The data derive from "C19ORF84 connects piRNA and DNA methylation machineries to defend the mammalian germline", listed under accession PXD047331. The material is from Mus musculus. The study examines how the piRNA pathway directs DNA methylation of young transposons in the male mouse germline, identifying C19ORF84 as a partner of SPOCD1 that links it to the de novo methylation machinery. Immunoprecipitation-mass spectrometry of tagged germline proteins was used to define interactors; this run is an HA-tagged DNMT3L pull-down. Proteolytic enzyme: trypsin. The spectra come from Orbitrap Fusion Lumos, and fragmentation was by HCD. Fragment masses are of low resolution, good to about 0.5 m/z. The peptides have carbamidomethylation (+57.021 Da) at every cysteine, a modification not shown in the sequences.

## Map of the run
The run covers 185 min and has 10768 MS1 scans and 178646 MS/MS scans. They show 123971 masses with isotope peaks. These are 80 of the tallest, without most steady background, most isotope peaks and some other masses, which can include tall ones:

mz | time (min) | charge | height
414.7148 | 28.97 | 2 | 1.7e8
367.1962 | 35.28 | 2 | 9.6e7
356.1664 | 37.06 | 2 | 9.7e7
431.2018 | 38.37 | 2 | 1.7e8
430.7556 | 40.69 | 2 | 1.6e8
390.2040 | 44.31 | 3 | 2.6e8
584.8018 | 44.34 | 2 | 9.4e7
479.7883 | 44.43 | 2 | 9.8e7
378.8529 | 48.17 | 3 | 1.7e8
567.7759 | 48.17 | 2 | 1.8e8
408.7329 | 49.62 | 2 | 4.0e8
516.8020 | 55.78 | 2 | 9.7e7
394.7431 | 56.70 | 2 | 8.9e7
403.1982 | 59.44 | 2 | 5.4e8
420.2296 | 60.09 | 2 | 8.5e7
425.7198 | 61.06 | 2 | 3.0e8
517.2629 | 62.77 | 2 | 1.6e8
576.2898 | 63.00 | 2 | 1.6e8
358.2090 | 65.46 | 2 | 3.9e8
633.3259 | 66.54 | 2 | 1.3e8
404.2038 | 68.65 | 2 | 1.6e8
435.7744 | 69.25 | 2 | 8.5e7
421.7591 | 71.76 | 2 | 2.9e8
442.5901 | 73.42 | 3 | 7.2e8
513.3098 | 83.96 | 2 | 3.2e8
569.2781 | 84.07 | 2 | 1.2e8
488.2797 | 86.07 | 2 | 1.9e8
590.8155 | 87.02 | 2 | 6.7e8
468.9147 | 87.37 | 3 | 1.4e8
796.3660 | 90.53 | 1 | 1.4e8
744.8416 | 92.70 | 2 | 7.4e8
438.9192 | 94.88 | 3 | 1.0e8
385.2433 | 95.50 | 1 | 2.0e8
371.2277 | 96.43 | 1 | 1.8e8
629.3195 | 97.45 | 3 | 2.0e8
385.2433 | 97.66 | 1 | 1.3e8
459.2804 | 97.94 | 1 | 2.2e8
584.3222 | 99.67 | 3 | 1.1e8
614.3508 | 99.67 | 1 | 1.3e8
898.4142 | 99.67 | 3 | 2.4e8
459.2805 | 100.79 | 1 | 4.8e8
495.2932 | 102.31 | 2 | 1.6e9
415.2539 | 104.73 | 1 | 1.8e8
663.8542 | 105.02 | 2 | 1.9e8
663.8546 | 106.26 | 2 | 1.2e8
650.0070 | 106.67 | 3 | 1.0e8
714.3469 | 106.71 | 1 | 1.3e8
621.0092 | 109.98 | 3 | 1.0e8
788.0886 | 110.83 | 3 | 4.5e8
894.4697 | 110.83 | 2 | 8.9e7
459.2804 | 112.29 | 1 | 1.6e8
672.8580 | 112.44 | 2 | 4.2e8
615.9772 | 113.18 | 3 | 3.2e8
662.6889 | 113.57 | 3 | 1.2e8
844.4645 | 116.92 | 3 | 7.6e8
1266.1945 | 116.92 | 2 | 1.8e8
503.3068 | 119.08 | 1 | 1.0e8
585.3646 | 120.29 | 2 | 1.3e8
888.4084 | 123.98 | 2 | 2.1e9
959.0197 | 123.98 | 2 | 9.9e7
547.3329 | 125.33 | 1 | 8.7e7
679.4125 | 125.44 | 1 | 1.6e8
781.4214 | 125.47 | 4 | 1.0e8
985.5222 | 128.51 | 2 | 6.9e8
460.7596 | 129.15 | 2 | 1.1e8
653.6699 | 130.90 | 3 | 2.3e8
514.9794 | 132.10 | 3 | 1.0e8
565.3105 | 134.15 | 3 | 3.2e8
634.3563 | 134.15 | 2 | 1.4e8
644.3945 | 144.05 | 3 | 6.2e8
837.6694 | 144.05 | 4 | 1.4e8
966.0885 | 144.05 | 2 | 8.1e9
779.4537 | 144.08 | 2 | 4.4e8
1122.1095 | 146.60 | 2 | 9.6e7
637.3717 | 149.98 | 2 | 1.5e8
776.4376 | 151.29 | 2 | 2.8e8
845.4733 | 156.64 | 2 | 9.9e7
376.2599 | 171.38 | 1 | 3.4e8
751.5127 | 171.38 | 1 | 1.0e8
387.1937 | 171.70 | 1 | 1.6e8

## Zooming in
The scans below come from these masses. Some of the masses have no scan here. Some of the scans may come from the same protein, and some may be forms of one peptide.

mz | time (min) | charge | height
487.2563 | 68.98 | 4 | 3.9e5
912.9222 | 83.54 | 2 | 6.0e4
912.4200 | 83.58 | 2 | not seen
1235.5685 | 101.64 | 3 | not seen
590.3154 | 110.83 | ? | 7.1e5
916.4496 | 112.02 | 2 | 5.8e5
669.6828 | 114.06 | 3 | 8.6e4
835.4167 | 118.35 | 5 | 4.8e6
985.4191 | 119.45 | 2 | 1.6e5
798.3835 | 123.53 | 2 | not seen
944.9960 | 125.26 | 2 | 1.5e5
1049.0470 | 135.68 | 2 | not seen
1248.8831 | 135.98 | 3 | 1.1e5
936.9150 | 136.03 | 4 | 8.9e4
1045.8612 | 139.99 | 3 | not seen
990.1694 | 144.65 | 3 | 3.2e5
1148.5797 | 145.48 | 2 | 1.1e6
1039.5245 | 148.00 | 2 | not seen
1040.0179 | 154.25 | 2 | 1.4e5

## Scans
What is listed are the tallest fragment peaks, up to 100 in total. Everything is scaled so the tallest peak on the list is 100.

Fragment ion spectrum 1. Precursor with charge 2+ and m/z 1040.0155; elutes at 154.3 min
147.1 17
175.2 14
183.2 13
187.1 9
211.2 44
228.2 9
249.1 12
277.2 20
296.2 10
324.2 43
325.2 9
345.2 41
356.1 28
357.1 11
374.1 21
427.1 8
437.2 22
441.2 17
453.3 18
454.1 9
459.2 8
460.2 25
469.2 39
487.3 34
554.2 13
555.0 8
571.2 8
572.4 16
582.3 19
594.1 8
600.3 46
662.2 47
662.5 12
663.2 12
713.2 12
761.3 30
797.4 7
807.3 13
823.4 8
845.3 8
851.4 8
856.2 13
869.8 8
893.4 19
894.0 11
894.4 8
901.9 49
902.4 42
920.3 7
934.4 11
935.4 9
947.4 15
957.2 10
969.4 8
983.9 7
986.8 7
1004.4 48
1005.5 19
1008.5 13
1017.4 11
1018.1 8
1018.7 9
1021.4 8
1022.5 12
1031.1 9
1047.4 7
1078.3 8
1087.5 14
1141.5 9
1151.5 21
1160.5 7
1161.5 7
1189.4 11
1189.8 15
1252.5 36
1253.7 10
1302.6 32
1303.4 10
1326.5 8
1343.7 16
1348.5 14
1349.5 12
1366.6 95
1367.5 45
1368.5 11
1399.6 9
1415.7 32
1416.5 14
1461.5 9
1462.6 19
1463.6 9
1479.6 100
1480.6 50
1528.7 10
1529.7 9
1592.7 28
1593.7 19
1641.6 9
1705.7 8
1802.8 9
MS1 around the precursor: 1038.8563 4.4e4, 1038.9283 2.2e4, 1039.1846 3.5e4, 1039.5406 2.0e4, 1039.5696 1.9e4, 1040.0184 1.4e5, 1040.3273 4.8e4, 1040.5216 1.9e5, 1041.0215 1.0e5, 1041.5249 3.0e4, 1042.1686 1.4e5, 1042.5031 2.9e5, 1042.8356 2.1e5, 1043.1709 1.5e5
Peak labels: 175.2: y1, 249.1: a2, 277.2: b2, 345.2: y3, 356.1: b3-18, 374.1: b3, 459.2: a4, 460.2: y4, 469.2: b4-18, 487.3: b4, 572.4: a5, 582.3: b5-18, 600.3: b5, 662.2: y6, 761.3: y7, 901.9: y16^2, 947.4: y8, 1004.4: y9, 1005.5: y9 iso1, 1031.1: p-18^2, 1047.4: a9, 1151.5: y10, 1252.5: y11, 1253.7: y11 iso1, 1348.5: y12-18, 1366.6: y12, 1367.5: y12 iso1, 1399.6: b12-18, 1462.6: y13-17, 1463.6: y13-17 iso1, 1479.6: y13, 1480.6: y13 iso1, 1592.7: y14, 1593.7: y14 iso1, 1705.7: y15, 1802.8: y16
First choice: EFPLIINTM[Oxidation]GWVSDN[Deamidated]GLR, 0.98
From: Polynucleotide 5'-hydroxyl-kinase NOL9 (Nol9, Q3TZX8)

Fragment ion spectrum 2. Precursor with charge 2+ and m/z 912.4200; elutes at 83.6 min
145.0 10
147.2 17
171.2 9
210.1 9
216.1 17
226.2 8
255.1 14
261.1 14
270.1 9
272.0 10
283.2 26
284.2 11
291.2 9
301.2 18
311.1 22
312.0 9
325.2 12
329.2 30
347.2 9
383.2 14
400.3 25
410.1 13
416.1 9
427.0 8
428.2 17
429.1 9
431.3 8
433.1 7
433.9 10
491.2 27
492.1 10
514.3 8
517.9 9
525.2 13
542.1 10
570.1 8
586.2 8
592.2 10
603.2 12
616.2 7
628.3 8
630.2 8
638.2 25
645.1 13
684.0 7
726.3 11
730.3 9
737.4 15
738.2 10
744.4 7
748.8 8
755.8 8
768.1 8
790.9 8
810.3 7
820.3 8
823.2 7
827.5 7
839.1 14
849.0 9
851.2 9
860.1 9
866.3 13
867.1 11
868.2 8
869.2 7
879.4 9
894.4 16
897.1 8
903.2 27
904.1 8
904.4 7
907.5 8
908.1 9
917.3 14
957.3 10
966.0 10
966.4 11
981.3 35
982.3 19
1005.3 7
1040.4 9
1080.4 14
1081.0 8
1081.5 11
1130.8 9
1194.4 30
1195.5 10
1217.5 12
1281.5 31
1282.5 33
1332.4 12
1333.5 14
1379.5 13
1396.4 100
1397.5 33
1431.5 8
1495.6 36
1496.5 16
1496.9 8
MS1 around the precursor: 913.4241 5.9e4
Peak labels: 147.2: y1, 216.1: b3, 261.1: y2, 311.1: b4-18, 329.2: b4, 400.3: a5, 410.1: b5-18, 428.2: b5, 491.2: y4, 492.1: y4 iso1, 525.2: b6-18, 630.2: b7, 638.2: y5, 726.3: b8-18, 737.4: y6, 744.4: b8, 866.3: y7, 903.2: p-18^2, 981.3: y8, 982.3: y8 iso1, 1080.4: y9, 1194.4: y10, 1195.5: y10 iso1, 1281.5: y11, 1333.5: b13, 1396.4: y12, 1397.5: y12 iso1, 1495.6: y13, 1496.5: y13 iso1
First choice: AGSLVDSNVDEVM[Oxidation]TENK, 0.99
From: Centromere protein F (Cenpf, E9Q3P4)

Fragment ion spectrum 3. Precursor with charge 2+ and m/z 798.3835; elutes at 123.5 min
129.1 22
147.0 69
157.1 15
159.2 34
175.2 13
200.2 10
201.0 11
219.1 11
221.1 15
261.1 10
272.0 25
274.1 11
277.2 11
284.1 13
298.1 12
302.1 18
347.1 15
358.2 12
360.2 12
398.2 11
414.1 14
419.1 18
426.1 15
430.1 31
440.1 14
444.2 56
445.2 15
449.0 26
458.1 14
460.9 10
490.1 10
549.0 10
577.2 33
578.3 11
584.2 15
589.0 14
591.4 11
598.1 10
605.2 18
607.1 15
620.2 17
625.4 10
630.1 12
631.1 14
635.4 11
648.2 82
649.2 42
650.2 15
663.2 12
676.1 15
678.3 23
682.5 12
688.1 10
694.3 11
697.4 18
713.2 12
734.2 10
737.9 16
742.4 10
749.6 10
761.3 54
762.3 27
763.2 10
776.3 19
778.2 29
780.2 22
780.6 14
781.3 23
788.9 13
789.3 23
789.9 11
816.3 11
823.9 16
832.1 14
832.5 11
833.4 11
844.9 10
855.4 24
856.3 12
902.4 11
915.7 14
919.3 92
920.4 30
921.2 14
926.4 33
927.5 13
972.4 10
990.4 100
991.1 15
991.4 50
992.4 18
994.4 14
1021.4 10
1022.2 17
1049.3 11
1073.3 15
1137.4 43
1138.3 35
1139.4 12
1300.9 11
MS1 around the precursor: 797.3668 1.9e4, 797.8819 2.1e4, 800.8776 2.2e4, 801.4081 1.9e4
Peak labels: 129.1: a2 or y1-18, 147.0: y1, 157.1: b2, 159.2: Imm-W, 272.0: b3, 347.1: y3, 430.1: a4, 440.1: b4-18, 444.2: y4, 445.2: y4 iso1, 458.1: b4, 577.2: a5, 605.2: b5, 648.2: y6, 649.2: y6 iso1, 676.1: b6, 761.3: y7, 762.3: y7 iso1, 788.9: p-18^2, 816.3: b8-18, 902.4: y9-17, 919.3: y9, 920.4: y9 iso1, 972.4: y10-18, 990.4: y10, 1137.4: y11, 1138.3: y11 iso1
First choice: GVDWFASAIGM[Oxidation]PAEK picked at isotope +1, 0.90
From: Major facilitator superfamily domain-containing protein 10 (Mfsd10, Q9D2V8)

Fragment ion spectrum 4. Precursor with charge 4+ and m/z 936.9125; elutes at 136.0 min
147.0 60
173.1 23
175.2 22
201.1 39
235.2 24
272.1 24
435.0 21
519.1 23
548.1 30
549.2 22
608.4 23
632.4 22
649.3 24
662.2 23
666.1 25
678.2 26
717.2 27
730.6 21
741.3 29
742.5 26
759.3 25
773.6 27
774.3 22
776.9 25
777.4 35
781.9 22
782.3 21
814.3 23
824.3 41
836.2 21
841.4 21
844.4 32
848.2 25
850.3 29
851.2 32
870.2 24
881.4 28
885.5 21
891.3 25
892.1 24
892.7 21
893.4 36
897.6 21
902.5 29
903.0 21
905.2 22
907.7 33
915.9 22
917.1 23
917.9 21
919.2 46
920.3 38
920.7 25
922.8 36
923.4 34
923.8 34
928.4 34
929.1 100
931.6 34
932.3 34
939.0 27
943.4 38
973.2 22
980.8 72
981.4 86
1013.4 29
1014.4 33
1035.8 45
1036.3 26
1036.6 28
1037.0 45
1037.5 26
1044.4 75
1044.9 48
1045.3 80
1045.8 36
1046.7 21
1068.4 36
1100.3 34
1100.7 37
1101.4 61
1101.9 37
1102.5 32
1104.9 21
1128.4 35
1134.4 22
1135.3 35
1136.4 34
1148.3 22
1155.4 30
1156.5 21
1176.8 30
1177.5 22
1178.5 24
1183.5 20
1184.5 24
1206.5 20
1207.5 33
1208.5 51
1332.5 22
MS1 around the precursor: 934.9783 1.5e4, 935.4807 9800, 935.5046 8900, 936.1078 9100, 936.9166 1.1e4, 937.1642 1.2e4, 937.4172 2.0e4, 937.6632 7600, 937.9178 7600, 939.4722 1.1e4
Peak labels: 173.1: a2, 175.2: y1, 201.1: b2, 272.1: b3, 435.0: b4, 548.1: b5, 741.3: y12^2, 773.6: y6, 776.9: y13^2, 841.4: y14^2, 893.4: b15^2, 902.5: y7, 922.8: y15^2, 980.8: y16^2, 1044.4: y17^2, 1101.4: y18^2
First choice: AEAYLIEEM[Oxidation]YDEAIQDYEAAQEHNENDQQIR, 0.99
From: DnaJ homolog subfamily C member 3 (Dnajc3, Q91YW3)

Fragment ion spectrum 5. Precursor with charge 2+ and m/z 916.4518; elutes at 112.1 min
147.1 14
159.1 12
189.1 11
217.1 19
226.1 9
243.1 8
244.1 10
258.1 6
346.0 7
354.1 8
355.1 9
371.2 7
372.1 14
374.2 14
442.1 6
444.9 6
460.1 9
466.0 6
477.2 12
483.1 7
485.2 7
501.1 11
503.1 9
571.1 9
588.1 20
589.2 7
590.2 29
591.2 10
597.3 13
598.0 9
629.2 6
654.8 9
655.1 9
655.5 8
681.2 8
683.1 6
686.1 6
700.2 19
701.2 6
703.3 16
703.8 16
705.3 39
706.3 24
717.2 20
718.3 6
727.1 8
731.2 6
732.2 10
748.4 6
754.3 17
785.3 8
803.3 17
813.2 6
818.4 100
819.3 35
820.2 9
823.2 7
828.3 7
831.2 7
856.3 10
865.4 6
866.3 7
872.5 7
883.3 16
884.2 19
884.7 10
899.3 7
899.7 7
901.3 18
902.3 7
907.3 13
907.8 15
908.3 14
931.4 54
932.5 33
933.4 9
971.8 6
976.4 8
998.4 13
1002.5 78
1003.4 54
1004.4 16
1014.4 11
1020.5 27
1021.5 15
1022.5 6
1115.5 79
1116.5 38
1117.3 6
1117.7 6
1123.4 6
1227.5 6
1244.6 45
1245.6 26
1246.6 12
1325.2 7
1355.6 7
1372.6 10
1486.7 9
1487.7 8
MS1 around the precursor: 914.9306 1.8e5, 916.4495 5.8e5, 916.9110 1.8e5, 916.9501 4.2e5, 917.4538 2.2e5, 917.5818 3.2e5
Peak labels: 147.1: y1, 189.1: a2, 217.1: b2, 243.1: y2-17, 346.0: b3, 374.2: y3, 442.1: b4-18, 460.1: b4, 485.2: y4-18, 503.1: y4, 571.1: b5-17, 588.1: b5, 589.2: b5 iso1, 590.2: y5, 591.2: y5 iso1, 700.2: b6-17, 701.2: b6-17 iso1, 705.3: y6, 706.3: y6 iso1, 717.2: b6, 718.3: b6 iso1, 813.2: b7-17, 818.4: y7, 819.3: y7 iso1, 883.3: b8-18, 884.2: b8-17, 901.3: b8, 902.3: b8 iso1, 907.3: p-18^2, 931.4: y8, 932.5: y8 iso1, 1002.5: y9, 1003.4: y9 iso1, 1014.4: b9, 1115.5: y10, 1116.5: y10 iso1, 1227.5: y11-17, 1244.6: y11, 1245.6: y11 iso1, 1355.6: y12-17, 1372.6: y12, 1486.7: y13, 1487.7: y13 iso1
First choice: SEENQELAILDSENLK, 0.99
From: Centromere protein F (Cenpf, E9Q3P4)

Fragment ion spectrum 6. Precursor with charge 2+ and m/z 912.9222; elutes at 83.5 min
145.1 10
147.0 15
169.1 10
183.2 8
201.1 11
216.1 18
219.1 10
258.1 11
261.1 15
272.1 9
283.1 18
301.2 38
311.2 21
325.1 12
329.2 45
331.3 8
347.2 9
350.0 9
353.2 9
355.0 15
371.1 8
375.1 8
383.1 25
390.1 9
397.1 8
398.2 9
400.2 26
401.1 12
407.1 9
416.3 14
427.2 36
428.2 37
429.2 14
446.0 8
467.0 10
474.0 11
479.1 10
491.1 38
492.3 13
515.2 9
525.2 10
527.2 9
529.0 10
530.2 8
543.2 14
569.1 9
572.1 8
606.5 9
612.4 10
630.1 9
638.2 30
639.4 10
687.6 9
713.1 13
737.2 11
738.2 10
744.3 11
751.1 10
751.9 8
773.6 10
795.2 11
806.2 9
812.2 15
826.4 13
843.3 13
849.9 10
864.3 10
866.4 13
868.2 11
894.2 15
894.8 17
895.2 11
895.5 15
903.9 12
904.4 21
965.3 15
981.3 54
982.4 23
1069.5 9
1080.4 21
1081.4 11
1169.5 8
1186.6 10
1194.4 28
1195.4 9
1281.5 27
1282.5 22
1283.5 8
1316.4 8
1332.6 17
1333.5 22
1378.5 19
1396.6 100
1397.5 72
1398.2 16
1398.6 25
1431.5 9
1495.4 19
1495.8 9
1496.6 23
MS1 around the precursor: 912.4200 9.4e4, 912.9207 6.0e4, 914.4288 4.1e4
Peak labels: 147.0: y1, 216.1: b3, 261.1: y2, 301.2: a4, 311.2: b4-18, 329.2: b4, 390.1: y3, 400.2: a5, 428.2: b5, 429.2: b5 iso1, 491.1: y4, 492.3: y4 iso1, 515.2: a6, 525.2: b6-18, 543.2: b6, 630.1: b7, 638.2: y5, 639.4: y5 iso1, 737.2: y6, 744.3: b8, 843.3: b9, 866.4: y7, 981.3: y8, 982.4: y8 iso1, 1069.5: b11-18, 1080.4: y9, 1081.4: y9 iso1, 1169.5: b12-17, 1186.6: b12, 1194.4: y10, 1195.4: y10 iso1, 1281.5: y11, 1282.5: y11 iso1, 1333.5: b13, 1378.5: y12-18, 1396.6: y12, 1397.5: y12 iso1, 1495.4: y13
First choice: AGSLVDSNVDEVM[Oxidation]TENK picked at isotope +1, 0.99
From: Centromere protein F (Cenpf, E9Q3P4)

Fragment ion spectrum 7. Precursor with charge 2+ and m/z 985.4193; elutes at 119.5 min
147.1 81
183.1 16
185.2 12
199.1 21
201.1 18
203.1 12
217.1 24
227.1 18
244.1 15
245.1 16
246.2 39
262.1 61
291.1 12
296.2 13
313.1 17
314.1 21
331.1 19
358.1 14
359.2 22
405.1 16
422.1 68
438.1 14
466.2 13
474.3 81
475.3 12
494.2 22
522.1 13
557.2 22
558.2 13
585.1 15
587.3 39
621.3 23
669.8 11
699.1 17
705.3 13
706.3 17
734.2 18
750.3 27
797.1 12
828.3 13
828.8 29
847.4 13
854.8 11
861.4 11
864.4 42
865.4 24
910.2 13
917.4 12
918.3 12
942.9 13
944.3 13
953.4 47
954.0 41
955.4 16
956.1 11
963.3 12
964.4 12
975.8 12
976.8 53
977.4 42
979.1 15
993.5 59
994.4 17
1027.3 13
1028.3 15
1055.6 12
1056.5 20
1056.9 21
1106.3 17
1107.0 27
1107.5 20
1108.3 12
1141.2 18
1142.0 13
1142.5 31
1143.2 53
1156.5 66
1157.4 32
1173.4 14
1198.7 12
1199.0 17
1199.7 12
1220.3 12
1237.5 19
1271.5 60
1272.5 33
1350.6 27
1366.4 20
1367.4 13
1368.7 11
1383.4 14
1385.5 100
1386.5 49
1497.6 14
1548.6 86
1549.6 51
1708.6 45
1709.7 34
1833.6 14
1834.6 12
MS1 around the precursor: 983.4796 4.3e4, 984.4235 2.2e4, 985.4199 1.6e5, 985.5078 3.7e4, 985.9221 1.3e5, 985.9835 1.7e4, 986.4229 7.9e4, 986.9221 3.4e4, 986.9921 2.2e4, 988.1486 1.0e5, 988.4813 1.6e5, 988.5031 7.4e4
Peak labels: 147.1: y1, 246.2: y2, 262.1: b2, 359.2: y3, 422.1: b3, 474.3: y4, 475.3: y4 iso1, 557.2: a4, 585.1: b4, 587.3: y5, 699.1: b5, 750.3: y6, 797.1: b6-17, 847.4: y7-17, 854.8: y13^2, 864.4: y7, 865.4: y7 iso1, 976.8: p-18^2, 993.5: y8, 994.4: y8 iso1, 1106.3: b8, 1156.5: y9, 1157.4: y9 iso1, 1220.3: b9, 1271.5: y10, 1272.5: y10 iso1, 1366.4: b10-17, 1367.4: b10-17 iso1, 1383.4: b10, 1385.5: y11, 1386.5: y11 iso1, 1548.6: y12, 1549.6: y12 iso1, 1708.6: y13, 1709.7: y13 iso1
First choice: M[Oxidation]NCYNDYENYIDIVK, 0.99
From: Polynucleotide 5'-hydroxyl-kinase NOL9 (Nol9, Q3TZX8)

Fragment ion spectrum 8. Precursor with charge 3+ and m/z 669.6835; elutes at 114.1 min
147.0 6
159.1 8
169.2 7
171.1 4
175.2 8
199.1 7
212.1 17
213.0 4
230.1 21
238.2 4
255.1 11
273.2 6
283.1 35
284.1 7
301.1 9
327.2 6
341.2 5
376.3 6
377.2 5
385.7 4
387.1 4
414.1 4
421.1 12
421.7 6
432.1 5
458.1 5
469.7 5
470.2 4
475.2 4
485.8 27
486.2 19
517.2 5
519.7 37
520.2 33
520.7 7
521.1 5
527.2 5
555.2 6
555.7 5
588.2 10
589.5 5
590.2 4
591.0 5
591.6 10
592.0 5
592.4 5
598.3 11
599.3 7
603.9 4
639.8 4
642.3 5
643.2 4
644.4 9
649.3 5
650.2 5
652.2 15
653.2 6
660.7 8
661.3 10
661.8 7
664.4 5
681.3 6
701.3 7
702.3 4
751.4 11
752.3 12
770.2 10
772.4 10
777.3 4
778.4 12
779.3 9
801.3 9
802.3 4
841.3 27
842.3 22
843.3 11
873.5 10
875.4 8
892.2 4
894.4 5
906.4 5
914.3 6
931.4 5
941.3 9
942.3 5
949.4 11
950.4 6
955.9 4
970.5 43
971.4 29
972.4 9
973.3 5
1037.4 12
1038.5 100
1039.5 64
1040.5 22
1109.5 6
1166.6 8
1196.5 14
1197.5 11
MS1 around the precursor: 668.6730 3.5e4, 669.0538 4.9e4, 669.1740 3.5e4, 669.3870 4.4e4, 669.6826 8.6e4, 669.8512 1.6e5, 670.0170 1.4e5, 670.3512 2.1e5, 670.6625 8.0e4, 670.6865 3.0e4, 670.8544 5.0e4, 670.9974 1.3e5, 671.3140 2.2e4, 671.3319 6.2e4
Peak labels: 175.2: y1, 327.2: b2, 414.1: b3, 421.1: b8^2, 469.7: b9^2, 485.8: y9^2, 517.2: y4, 519.7: b10^2, 527.2: b4, 588.2: y5, 598.3: b5, 681.3: b6-18, 752.3: b7-18, 770.2: b7, 772.4: y7, 841.3: b8, 873.5: y8, 970.5: y9, 971.4: y9 iso1, 1037.4: b10, 1166.6: y11
First choice: [Acetyl]-M[Oxidation]HSLATAAPVPTALAQVDR, 0.99
From: CCR4-NOT transcription complex subunit 9 (Cnot9, Q9JKY0)

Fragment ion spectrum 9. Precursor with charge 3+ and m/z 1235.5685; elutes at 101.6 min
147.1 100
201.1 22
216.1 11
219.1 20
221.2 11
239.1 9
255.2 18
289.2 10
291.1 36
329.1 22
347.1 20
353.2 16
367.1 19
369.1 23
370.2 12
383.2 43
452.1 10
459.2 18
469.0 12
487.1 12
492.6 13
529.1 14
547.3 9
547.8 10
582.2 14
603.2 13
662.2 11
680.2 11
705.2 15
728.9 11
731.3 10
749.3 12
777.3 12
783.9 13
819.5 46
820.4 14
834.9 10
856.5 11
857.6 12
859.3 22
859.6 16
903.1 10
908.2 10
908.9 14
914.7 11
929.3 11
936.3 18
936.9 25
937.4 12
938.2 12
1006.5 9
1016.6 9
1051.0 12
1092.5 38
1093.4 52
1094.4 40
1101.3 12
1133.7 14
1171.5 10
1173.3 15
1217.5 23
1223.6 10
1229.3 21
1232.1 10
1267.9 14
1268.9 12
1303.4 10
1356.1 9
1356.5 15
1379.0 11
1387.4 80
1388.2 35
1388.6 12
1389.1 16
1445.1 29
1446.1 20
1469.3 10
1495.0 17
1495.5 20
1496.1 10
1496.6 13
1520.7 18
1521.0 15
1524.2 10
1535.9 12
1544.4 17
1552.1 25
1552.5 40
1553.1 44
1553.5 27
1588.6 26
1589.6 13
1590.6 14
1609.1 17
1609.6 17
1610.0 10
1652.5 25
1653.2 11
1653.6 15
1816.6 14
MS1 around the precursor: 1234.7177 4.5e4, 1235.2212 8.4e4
Peak labels: 147.1: y1, 329.1: b3, 383.2: b4-17, 487.1: b5, 582.2: b6-18, 1051.0: y20^2, 1267.9: y25^2, 1303.4: y26^2, 1387.4: y28^2, 1445.1: y29^2, 1495.5: y30^2, 1552.5: y31^2, 1588.6: y15, 1589.6: y15 iso1, 1609.1: y32^2, 1652.5: y33^2
First choice: VNDASINTDPAASTSASAVDVKPAASCAETGFDM[Oxidation]STK picked at isotope +2, 0.90 or VNDASIN[Deamidated]TDPAASTSASAVDVKPAASCAETGFDM[Oxidation]STK picked at isotope +1, 0.05
Either deamidation, or the instrument picked a heavier isotope.
From: Tax1-binding protein 1 homolog (Tax1bp1, Q3UKC1)

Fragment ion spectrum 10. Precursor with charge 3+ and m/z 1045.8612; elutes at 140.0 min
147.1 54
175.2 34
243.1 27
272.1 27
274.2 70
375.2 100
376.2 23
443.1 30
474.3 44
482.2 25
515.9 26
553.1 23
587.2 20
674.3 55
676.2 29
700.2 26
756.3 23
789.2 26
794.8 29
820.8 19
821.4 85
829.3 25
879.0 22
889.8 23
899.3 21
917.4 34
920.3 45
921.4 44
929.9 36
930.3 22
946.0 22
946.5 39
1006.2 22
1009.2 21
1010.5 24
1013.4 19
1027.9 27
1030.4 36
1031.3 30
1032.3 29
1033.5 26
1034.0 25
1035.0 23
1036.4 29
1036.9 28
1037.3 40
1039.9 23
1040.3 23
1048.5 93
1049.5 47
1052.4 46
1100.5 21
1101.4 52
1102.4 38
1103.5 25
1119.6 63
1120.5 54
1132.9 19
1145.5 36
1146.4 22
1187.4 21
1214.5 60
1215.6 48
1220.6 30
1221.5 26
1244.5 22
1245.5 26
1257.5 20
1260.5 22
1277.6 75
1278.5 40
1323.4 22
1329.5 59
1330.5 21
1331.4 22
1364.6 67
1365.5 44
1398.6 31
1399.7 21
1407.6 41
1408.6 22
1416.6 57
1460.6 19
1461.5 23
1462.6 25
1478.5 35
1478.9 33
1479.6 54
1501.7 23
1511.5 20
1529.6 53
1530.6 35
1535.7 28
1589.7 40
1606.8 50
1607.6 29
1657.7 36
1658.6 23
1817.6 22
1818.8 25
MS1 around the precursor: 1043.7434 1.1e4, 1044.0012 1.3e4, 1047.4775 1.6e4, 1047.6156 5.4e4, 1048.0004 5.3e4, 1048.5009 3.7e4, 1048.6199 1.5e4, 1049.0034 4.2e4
Peak labels: 175.2: y1, 272.1: b2, 375.2: y3, 376.2: y3 iso1, 474.3: y4, 482.2: b4, 553.1: b5, 587.2: y5, 674.3: y6, 756.3: b15-18^2, 794.8: y15-18^2, 820.8: b16-17^2 or b16-18^2, 821.4: y7, 829.3: b16^2, 920.3: y8, 929.9: b18^2, 1009.2: b20^2 or y19-18^2, 1013.4: b10-17, 1030.4: b10, 1031.3: b10 iso1, 1039.9: p-18^3, 1048.5: y9, 1049.5: y9 iso1, 1101.4: b11, 1102.4: b11 iso1, 1119.6: y10, 1120.5: y10 iso1, 1214.5: b12, 1215.6: b12 iso1, 1220.6: y11, 1221.5: y11 iso1, 1260.5: y12-17, 1277.6: y12, 1278.5: y12 iso1, 1329.5: b13, 1330.5: b13 iso1, 1364.6: y13, 1365.5: y13 iso1, 1398.6: b14-18, 1399.7: b14-18 iso1, 1407.6: b28-18^2, 1416.6: b14 or b28^2, 1460.6: y14-18, 1478.5: y14, 1529.6: b15, 1530.6: b15 iso1, 1606.8: y15, 1607.6: y15 iso1, 1657.7: b16, 1658.6: b16 iso1
First choice: RDPLASTSSDALDSLQNSGTAQVFSLVAER, 0.99
From: E3 ubiquitin-protein ligase UBR3 (Ubr3, Q5U430)

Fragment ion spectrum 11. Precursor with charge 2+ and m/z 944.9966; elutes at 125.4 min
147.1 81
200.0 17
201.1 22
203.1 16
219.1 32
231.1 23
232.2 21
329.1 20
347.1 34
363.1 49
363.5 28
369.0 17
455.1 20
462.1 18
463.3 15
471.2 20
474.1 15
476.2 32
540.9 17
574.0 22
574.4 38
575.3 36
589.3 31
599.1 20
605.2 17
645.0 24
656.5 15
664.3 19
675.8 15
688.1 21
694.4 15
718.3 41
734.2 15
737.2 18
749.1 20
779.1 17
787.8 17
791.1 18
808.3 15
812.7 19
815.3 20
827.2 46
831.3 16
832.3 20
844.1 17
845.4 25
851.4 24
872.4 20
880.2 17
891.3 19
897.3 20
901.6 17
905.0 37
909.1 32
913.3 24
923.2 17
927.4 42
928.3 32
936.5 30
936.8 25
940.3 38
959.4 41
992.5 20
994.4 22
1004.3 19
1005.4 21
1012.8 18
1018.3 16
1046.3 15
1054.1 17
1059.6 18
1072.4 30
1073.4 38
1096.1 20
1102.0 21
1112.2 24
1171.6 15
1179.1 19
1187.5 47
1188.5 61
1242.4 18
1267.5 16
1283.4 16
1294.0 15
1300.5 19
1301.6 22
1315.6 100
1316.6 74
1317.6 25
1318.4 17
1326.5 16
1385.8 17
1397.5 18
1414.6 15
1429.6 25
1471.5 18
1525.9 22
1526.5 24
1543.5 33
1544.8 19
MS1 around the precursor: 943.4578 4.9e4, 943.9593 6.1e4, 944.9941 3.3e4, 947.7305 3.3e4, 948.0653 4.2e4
Peak labels: 201.1: b2-18, 219.1: b2, 329.1: b3-18, 347.1: b3, 363.1: y3, 476.2: y4, 574.4: b5, 589.3: y5, 718.3: y6, 831.3: y7, 913.3: b8-17, 959.4: y8, 1072.4: y9, 1171.6: b10, 1187.5: y10, 1300.5: b11, 1315.6: y11, 1316.6: y11 iso1, 1526.5: b13
First choice: M[Oxidation]AQNLQDLQLELISTR, 0.99
From: Centromere protein F (Cenpf, E9Q3P4)

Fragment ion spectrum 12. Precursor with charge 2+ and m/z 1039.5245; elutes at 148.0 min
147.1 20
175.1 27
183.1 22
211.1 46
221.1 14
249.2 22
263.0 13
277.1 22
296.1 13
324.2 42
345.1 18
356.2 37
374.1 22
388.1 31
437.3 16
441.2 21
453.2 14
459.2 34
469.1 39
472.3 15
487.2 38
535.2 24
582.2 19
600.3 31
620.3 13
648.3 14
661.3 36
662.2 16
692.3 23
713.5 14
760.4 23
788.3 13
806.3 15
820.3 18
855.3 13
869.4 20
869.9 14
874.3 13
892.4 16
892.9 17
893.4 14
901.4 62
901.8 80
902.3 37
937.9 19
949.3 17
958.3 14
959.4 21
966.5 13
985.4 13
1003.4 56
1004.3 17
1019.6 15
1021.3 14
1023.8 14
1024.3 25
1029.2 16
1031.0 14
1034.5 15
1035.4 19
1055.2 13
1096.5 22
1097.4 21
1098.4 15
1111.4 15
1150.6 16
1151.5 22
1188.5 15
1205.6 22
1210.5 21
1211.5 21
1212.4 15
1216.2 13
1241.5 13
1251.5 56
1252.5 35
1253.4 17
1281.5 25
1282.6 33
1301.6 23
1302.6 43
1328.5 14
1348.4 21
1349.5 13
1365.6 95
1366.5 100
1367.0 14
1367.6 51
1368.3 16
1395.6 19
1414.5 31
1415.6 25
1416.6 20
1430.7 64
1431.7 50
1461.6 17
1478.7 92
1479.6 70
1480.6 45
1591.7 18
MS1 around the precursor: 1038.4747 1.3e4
Compared with scan 1, the neutral mass is about 0.98 Da lighter. The peaks in common include scan 1's b2, b3, b4, b5, y1, y3 and y16^2.
Peak labels: 175.1: y1, 277.1: b2, 345.1: y3, 356.2: b3-18, 374.1: b3, 441.2: y4-18, 459.2: y4, 469.1: b4-18, 487.2: b4, 582.2: b5-18, 600.3: b5, 661.3: y6, 662.2: y6 iso1, 713.5: b6, 760.4: y7, 901.8: y16^2, 985.4: y9-18, 1003.4: y9, 1004.3: y9 iso1, 1150.6: y10, 1251.5: y11, 1252.5: y11 iso1, 1301.6: b11-17, 1365.6: y12, 1366.5: y12 iso1, 1461.6: y13-17, 1478.7: y13, 1479.6: y13 iso1, 1591.7: y14
First choice: EFPLIINTM[Oxidation]GWVSDNGLR, 0.99
From: Polynucleotide 5'-hydroxyl-kinase NOL9 (Nol9, Q3TZX8)

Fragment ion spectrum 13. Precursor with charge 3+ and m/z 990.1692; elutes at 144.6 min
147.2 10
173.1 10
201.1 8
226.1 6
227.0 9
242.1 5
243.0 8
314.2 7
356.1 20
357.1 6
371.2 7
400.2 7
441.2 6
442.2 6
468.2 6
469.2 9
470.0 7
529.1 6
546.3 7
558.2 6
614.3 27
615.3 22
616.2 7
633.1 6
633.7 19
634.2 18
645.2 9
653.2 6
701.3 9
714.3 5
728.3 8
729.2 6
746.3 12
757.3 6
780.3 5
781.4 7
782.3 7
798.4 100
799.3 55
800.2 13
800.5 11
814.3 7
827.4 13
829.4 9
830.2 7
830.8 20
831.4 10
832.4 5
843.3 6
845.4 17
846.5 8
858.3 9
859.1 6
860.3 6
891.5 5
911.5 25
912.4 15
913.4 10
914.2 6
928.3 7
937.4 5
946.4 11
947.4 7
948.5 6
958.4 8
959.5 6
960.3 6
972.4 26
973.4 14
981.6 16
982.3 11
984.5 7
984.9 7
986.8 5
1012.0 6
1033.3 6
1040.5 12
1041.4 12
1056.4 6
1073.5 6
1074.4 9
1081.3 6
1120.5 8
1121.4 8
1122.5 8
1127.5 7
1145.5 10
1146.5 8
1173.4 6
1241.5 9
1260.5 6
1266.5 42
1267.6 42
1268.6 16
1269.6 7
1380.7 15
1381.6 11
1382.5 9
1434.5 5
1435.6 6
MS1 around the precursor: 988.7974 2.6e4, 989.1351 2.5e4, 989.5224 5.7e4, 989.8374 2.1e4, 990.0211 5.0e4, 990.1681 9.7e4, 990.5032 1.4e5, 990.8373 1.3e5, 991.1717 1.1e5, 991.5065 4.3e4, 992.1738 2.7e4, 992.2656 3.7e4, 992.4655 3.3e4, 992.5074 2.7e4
Peak labels: 147.2: y1, 173.1: a2, 201.1: b2, 242.1: y2-18, 314.2: b3, 468.2: b5-18, 614.3: y5, 633.7: y11^2, 701.3: y6, 728.3: b7-18, 746.3: b7, 781.4: y7-17, 798.4: y7, 799.3: y7 iso1, 827.4: b8-18, 845.4: b8, 846.5: b8 iso1, 911.5: y8, 946.4: b9, 947.4: b9 iso1, 1012.0: y18^2, 1040.5: y9, 1074.4: b10, 1145.5: b11, 1146.5: b11 iso1, 1266.5: y11, 1380.7: y12, 1381.6: y12 iso1
First choice: SILGDM[Oxidation]LVTQALDSQNPEELPSPEQLK, 0.99
From: 1-phosphatidylinositol 4,5-bisphosphate phosphodiesterase delta-3 (Plcd3, Q8K2J0)

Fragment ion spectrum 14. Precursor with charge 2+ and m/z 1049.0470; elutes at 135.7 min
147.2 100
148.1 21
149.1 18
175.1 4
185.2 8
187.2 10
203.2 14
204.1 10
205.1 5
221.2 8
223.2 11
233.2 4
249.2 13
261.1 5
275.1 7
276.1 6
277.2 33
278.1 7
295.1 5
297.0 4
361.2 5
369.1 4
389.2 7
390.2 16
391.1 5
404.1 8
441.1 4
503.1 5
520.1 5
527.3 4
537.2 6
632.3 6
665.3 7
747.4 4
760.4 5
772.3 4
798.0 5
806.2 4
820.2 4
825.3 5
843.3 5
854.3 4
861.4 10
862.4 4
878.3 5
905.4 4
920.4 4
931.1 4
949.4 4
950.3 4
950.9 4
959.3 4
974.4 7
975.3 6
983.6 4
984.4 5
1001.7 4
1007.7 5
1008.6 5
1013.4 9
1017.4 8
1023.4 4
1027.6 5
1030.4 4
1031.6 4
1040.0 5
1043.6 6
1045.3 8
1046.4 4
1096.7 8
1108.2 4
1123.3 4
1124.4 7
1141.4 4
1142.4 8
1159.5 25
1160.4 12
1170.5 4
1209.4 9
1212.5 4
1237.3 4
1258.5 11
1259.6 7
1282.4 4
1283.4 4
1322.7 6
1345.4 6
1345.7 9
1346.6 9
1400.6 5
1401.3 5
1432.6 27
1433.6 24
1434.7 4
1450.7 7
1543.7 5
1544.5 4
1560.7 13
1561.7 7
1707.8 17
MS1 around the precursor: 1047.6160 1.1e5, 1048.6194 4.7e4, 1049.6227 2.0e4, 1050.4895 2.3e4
Peak labels: 147.2: y1, 249.2: a2, 275.1: y3, 277.2: b2, 390.2: b3, 391.1: b3 iso1, 404.1: y4, 503.1: y5, 537.2: b4, 632.3: y6, 665.3: b5, 760.4: y7, 843.3: y8-18, 854.3: y16^2, 861.4: y8, 862.4: y8 iso1, 920.4: b8-18, 974.4: y9, 975.3: y9 iso1, 1040.0: p-18^2, 1045.3: y10, 1046.4: y10 iso1, 1142.4: y11-17, 1159.5: y11, 1160.4: y11 iso1, 1258.5: y12, 1259.6: y12 iso1, 1345.7: y13, 1346.6: y13 iso1, 1432.6: y14, 1433.6: y14 iso1, 1543.7: y15-17, 1544.5: y15-17 iso1, 1560.7: y15, 1561.7: y15 iso1, 1707.8: y16
First choice: YIIFQSSVNALTQEVEAGK, 0.99
From: Centromere protein F (Cenpf, E9Q3P4)

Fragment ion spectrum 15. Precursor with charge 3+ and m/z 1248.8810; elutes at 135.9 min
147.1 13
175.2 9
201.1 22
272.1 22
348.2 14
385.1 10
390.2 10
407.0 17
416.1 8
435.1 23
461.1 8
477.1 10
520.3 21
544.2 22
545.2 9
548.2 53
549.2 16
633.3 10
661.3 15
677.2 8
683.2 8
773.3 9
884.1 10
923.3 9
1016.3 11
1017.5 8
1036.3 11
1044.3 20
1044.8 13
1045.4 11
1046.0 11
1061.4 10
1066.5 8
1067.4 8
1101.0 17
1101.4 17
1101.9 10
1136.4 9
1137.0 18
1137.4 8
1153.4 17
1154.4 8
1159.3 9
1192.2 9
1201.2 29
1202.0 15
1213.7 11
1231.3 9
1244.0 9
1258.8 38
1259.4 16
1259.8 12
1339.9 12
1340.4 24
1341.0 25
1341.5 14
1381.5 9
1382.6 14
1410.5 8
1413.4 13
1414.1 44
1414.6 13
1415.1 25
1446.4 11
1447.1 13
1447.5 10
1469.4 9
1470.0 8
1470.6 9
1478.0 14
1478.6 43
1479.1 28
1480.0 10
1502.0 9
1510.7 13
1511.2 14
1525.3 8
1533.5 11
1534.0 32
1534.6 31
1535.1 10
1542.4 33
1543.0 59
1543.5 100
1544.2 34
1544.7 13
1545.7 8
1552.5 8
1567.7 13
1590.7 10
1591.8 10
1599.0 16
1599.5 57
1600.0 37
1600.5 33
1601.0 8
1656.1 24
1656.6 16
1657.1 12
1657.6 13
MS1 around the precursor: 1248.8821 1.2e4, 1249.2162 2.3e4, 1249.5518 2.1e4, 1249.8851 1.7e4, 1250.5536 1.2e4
Same neutral mass as scan 4, at another charge and at about the same time. Shared peaks include that scan's b2, b3, b4, b5, y1, y6, y17^2 and y18^2.
Peak labels: 175.2: y1, 201.1: b2, 272.1: b3, 416.1: y3, 435.1: b4, 544.2: y4, 545.2: y4 iso1, 548.2: b5, 549.2: b5 iso1, 633.3: a6, 661.3: b6, 773.3: y6, 1016.3: y8, 1017.5: y8 iso1, 1044.3: y17^2, 1066.5: b9, 1101.4: y18^2, 1137.0: y19^2, 1153.4: y9, 1154.4: y9 iso1, 1201.2: y20^2, 1258.8: y21^2, 1339.9: y22^2, 1410.5: y11, 1414.1: y23^2, 1478.6: y24^2, 1543.0: y25^2, 1543.5: b26^2, 1552.5: y13, 1599.5: y26^2, 1656.1: b28-18^2 or y27^2
First choice: AEAYLIEEM[Oxidation]YDEAIQDYEAAQEHNENDQQIR, 0.99
From: DnaJ homolog subfamily C member 3 (Dnajc3, Q91YW3)

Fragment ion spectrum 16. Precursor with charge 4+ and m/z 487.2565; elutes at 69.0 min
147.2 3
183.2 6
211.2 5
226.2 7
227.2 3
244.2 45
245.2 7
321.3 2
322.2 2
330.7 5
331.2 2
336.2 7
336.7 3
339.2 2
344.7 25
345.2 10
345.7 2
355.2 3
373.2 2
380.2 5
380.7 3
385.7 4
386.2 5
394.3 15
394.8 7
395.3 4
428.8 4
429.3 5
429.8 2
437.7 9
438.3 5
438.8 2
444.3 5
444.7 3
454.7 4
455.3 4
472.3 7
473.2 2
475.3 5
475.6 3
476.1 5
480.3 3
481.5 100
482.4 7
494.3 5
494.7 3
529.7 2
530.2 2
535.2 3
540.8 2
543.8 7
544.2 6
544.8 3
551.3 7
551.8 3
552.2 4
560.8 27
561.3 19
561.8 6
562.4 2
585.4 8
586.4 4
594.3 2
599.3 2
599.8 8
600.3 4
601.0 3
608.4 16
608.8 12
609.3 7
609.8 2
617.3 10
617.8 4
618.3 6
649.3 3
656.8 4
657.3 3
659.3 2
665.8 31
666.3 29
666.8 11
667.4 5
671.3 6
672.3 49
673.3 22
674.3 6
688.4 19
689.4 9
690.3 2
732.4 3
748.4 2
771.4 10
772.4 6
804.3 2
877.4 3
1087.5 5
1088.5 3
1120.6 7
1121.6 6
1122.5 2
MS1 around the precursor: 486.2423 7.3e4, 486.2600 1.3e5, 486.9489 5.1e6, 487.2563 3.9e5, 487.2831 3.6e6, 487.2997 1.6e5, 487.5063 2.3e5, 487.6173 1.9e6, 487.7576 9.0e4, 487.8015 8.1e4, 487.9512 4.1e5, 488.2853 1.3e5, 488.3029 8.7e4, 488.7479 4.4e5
Peak labels: 147.2: y1, 244.2: b4^2, 331.2: a3, 617.3: y11^2, 732.4: y6, 771.4: b7, 772.4: b7 iso1
First choice: TKEQNLGSQ[Deamidated]VQTLELEK, 0.85 or TKEQN[Deamidated]LGSQVQTLELEK, 0.05
The doubt is over which residue is modified.
From: Centromere protein F (Cenpf, E9Q3P4)

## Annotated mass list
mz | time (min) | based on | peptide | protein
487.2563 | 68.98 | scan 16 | TKEQNLGSQ[Deamidated]VQTLELEK (site uncertain) | Cenpf
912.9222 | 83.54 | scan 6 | AGSLVDSNVDEVM[Oxidation]TENK picked at isotope +1 | Cenpf
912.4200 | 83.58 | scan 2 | AGSLVDSNVDEVM[Oxidation]TENK | Cenpf
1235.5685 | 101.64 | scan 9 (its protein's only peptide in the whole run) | VNDASINTDPAASTSASAVDVKPAASCAETGFDM[Oxidation]STK picked at isotope +2 | Tax1bp1 (rests on one peptide)
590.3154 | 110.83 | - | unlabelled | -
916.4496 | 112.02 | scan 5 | SEENQELAILDSENLK | Cenpf
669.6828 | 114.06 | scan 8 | [Acetyl]-M[Oxidation]HSLATAAPVPTALAQVDR | Cnot9
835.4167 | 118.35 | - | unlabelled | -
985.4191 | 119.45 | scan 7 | M[Oxidation]NCYNDYENYIDIVK | Nol9
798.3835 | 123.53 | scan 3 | GVDWFASAIGM[Oxidation]PAEK picked at isotope +1 | Mfsd10
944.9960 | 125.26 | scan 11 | M[Oxidation]AQNLQDLQLELISTR | Cenpf
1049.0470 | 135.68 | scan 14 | YIIFQSSVNALTQEVEAGK | Cenpf
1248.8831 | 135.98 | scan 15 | AEAYLIEEM[Oxidation]YDEAIQDYEAAQEHNENDQQIR | Dnajc3
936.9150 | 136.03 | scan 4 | AEAYLIEEM[Oxidation]YDEAIQDYEAAQEHNENDQQIR | Dnajc3
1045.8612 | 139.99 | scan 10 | RDPLASTSSDALDSLQNSGTAQVFSLVAER | Ubr3
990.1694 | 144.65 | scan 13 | SILGDM[Oxidation]LVTQALDSQNPEELPSPEQLK | Plcd3
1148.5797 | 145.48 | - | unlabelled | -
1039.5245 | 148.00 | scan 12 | EFPLIINTM[Oxidation]GWVSDNGLR | Nol9
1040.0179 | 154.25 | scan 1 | EFPLIINTM[Oxidation]GWVSDN[Deamidated]GLR | Nol9

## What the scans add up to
- Scans 1, 7 and 12: 2 peptides of Polynucleotide 5'-hydroxyl-kinase NOL9 (Nol9, Q3TZX8). These scans cover residues 393-407 and 416-433 of its 714 residues.
- Scans 2, 5, 6, 11, 14 and 16: 5 peptides of Centromere protein F (Cenpf, E9Q3P4). These scans cover residues 2166-2181, 2373-2388, 2463-2479, 2493-2511 and 2711-2727 of its 2997 residues.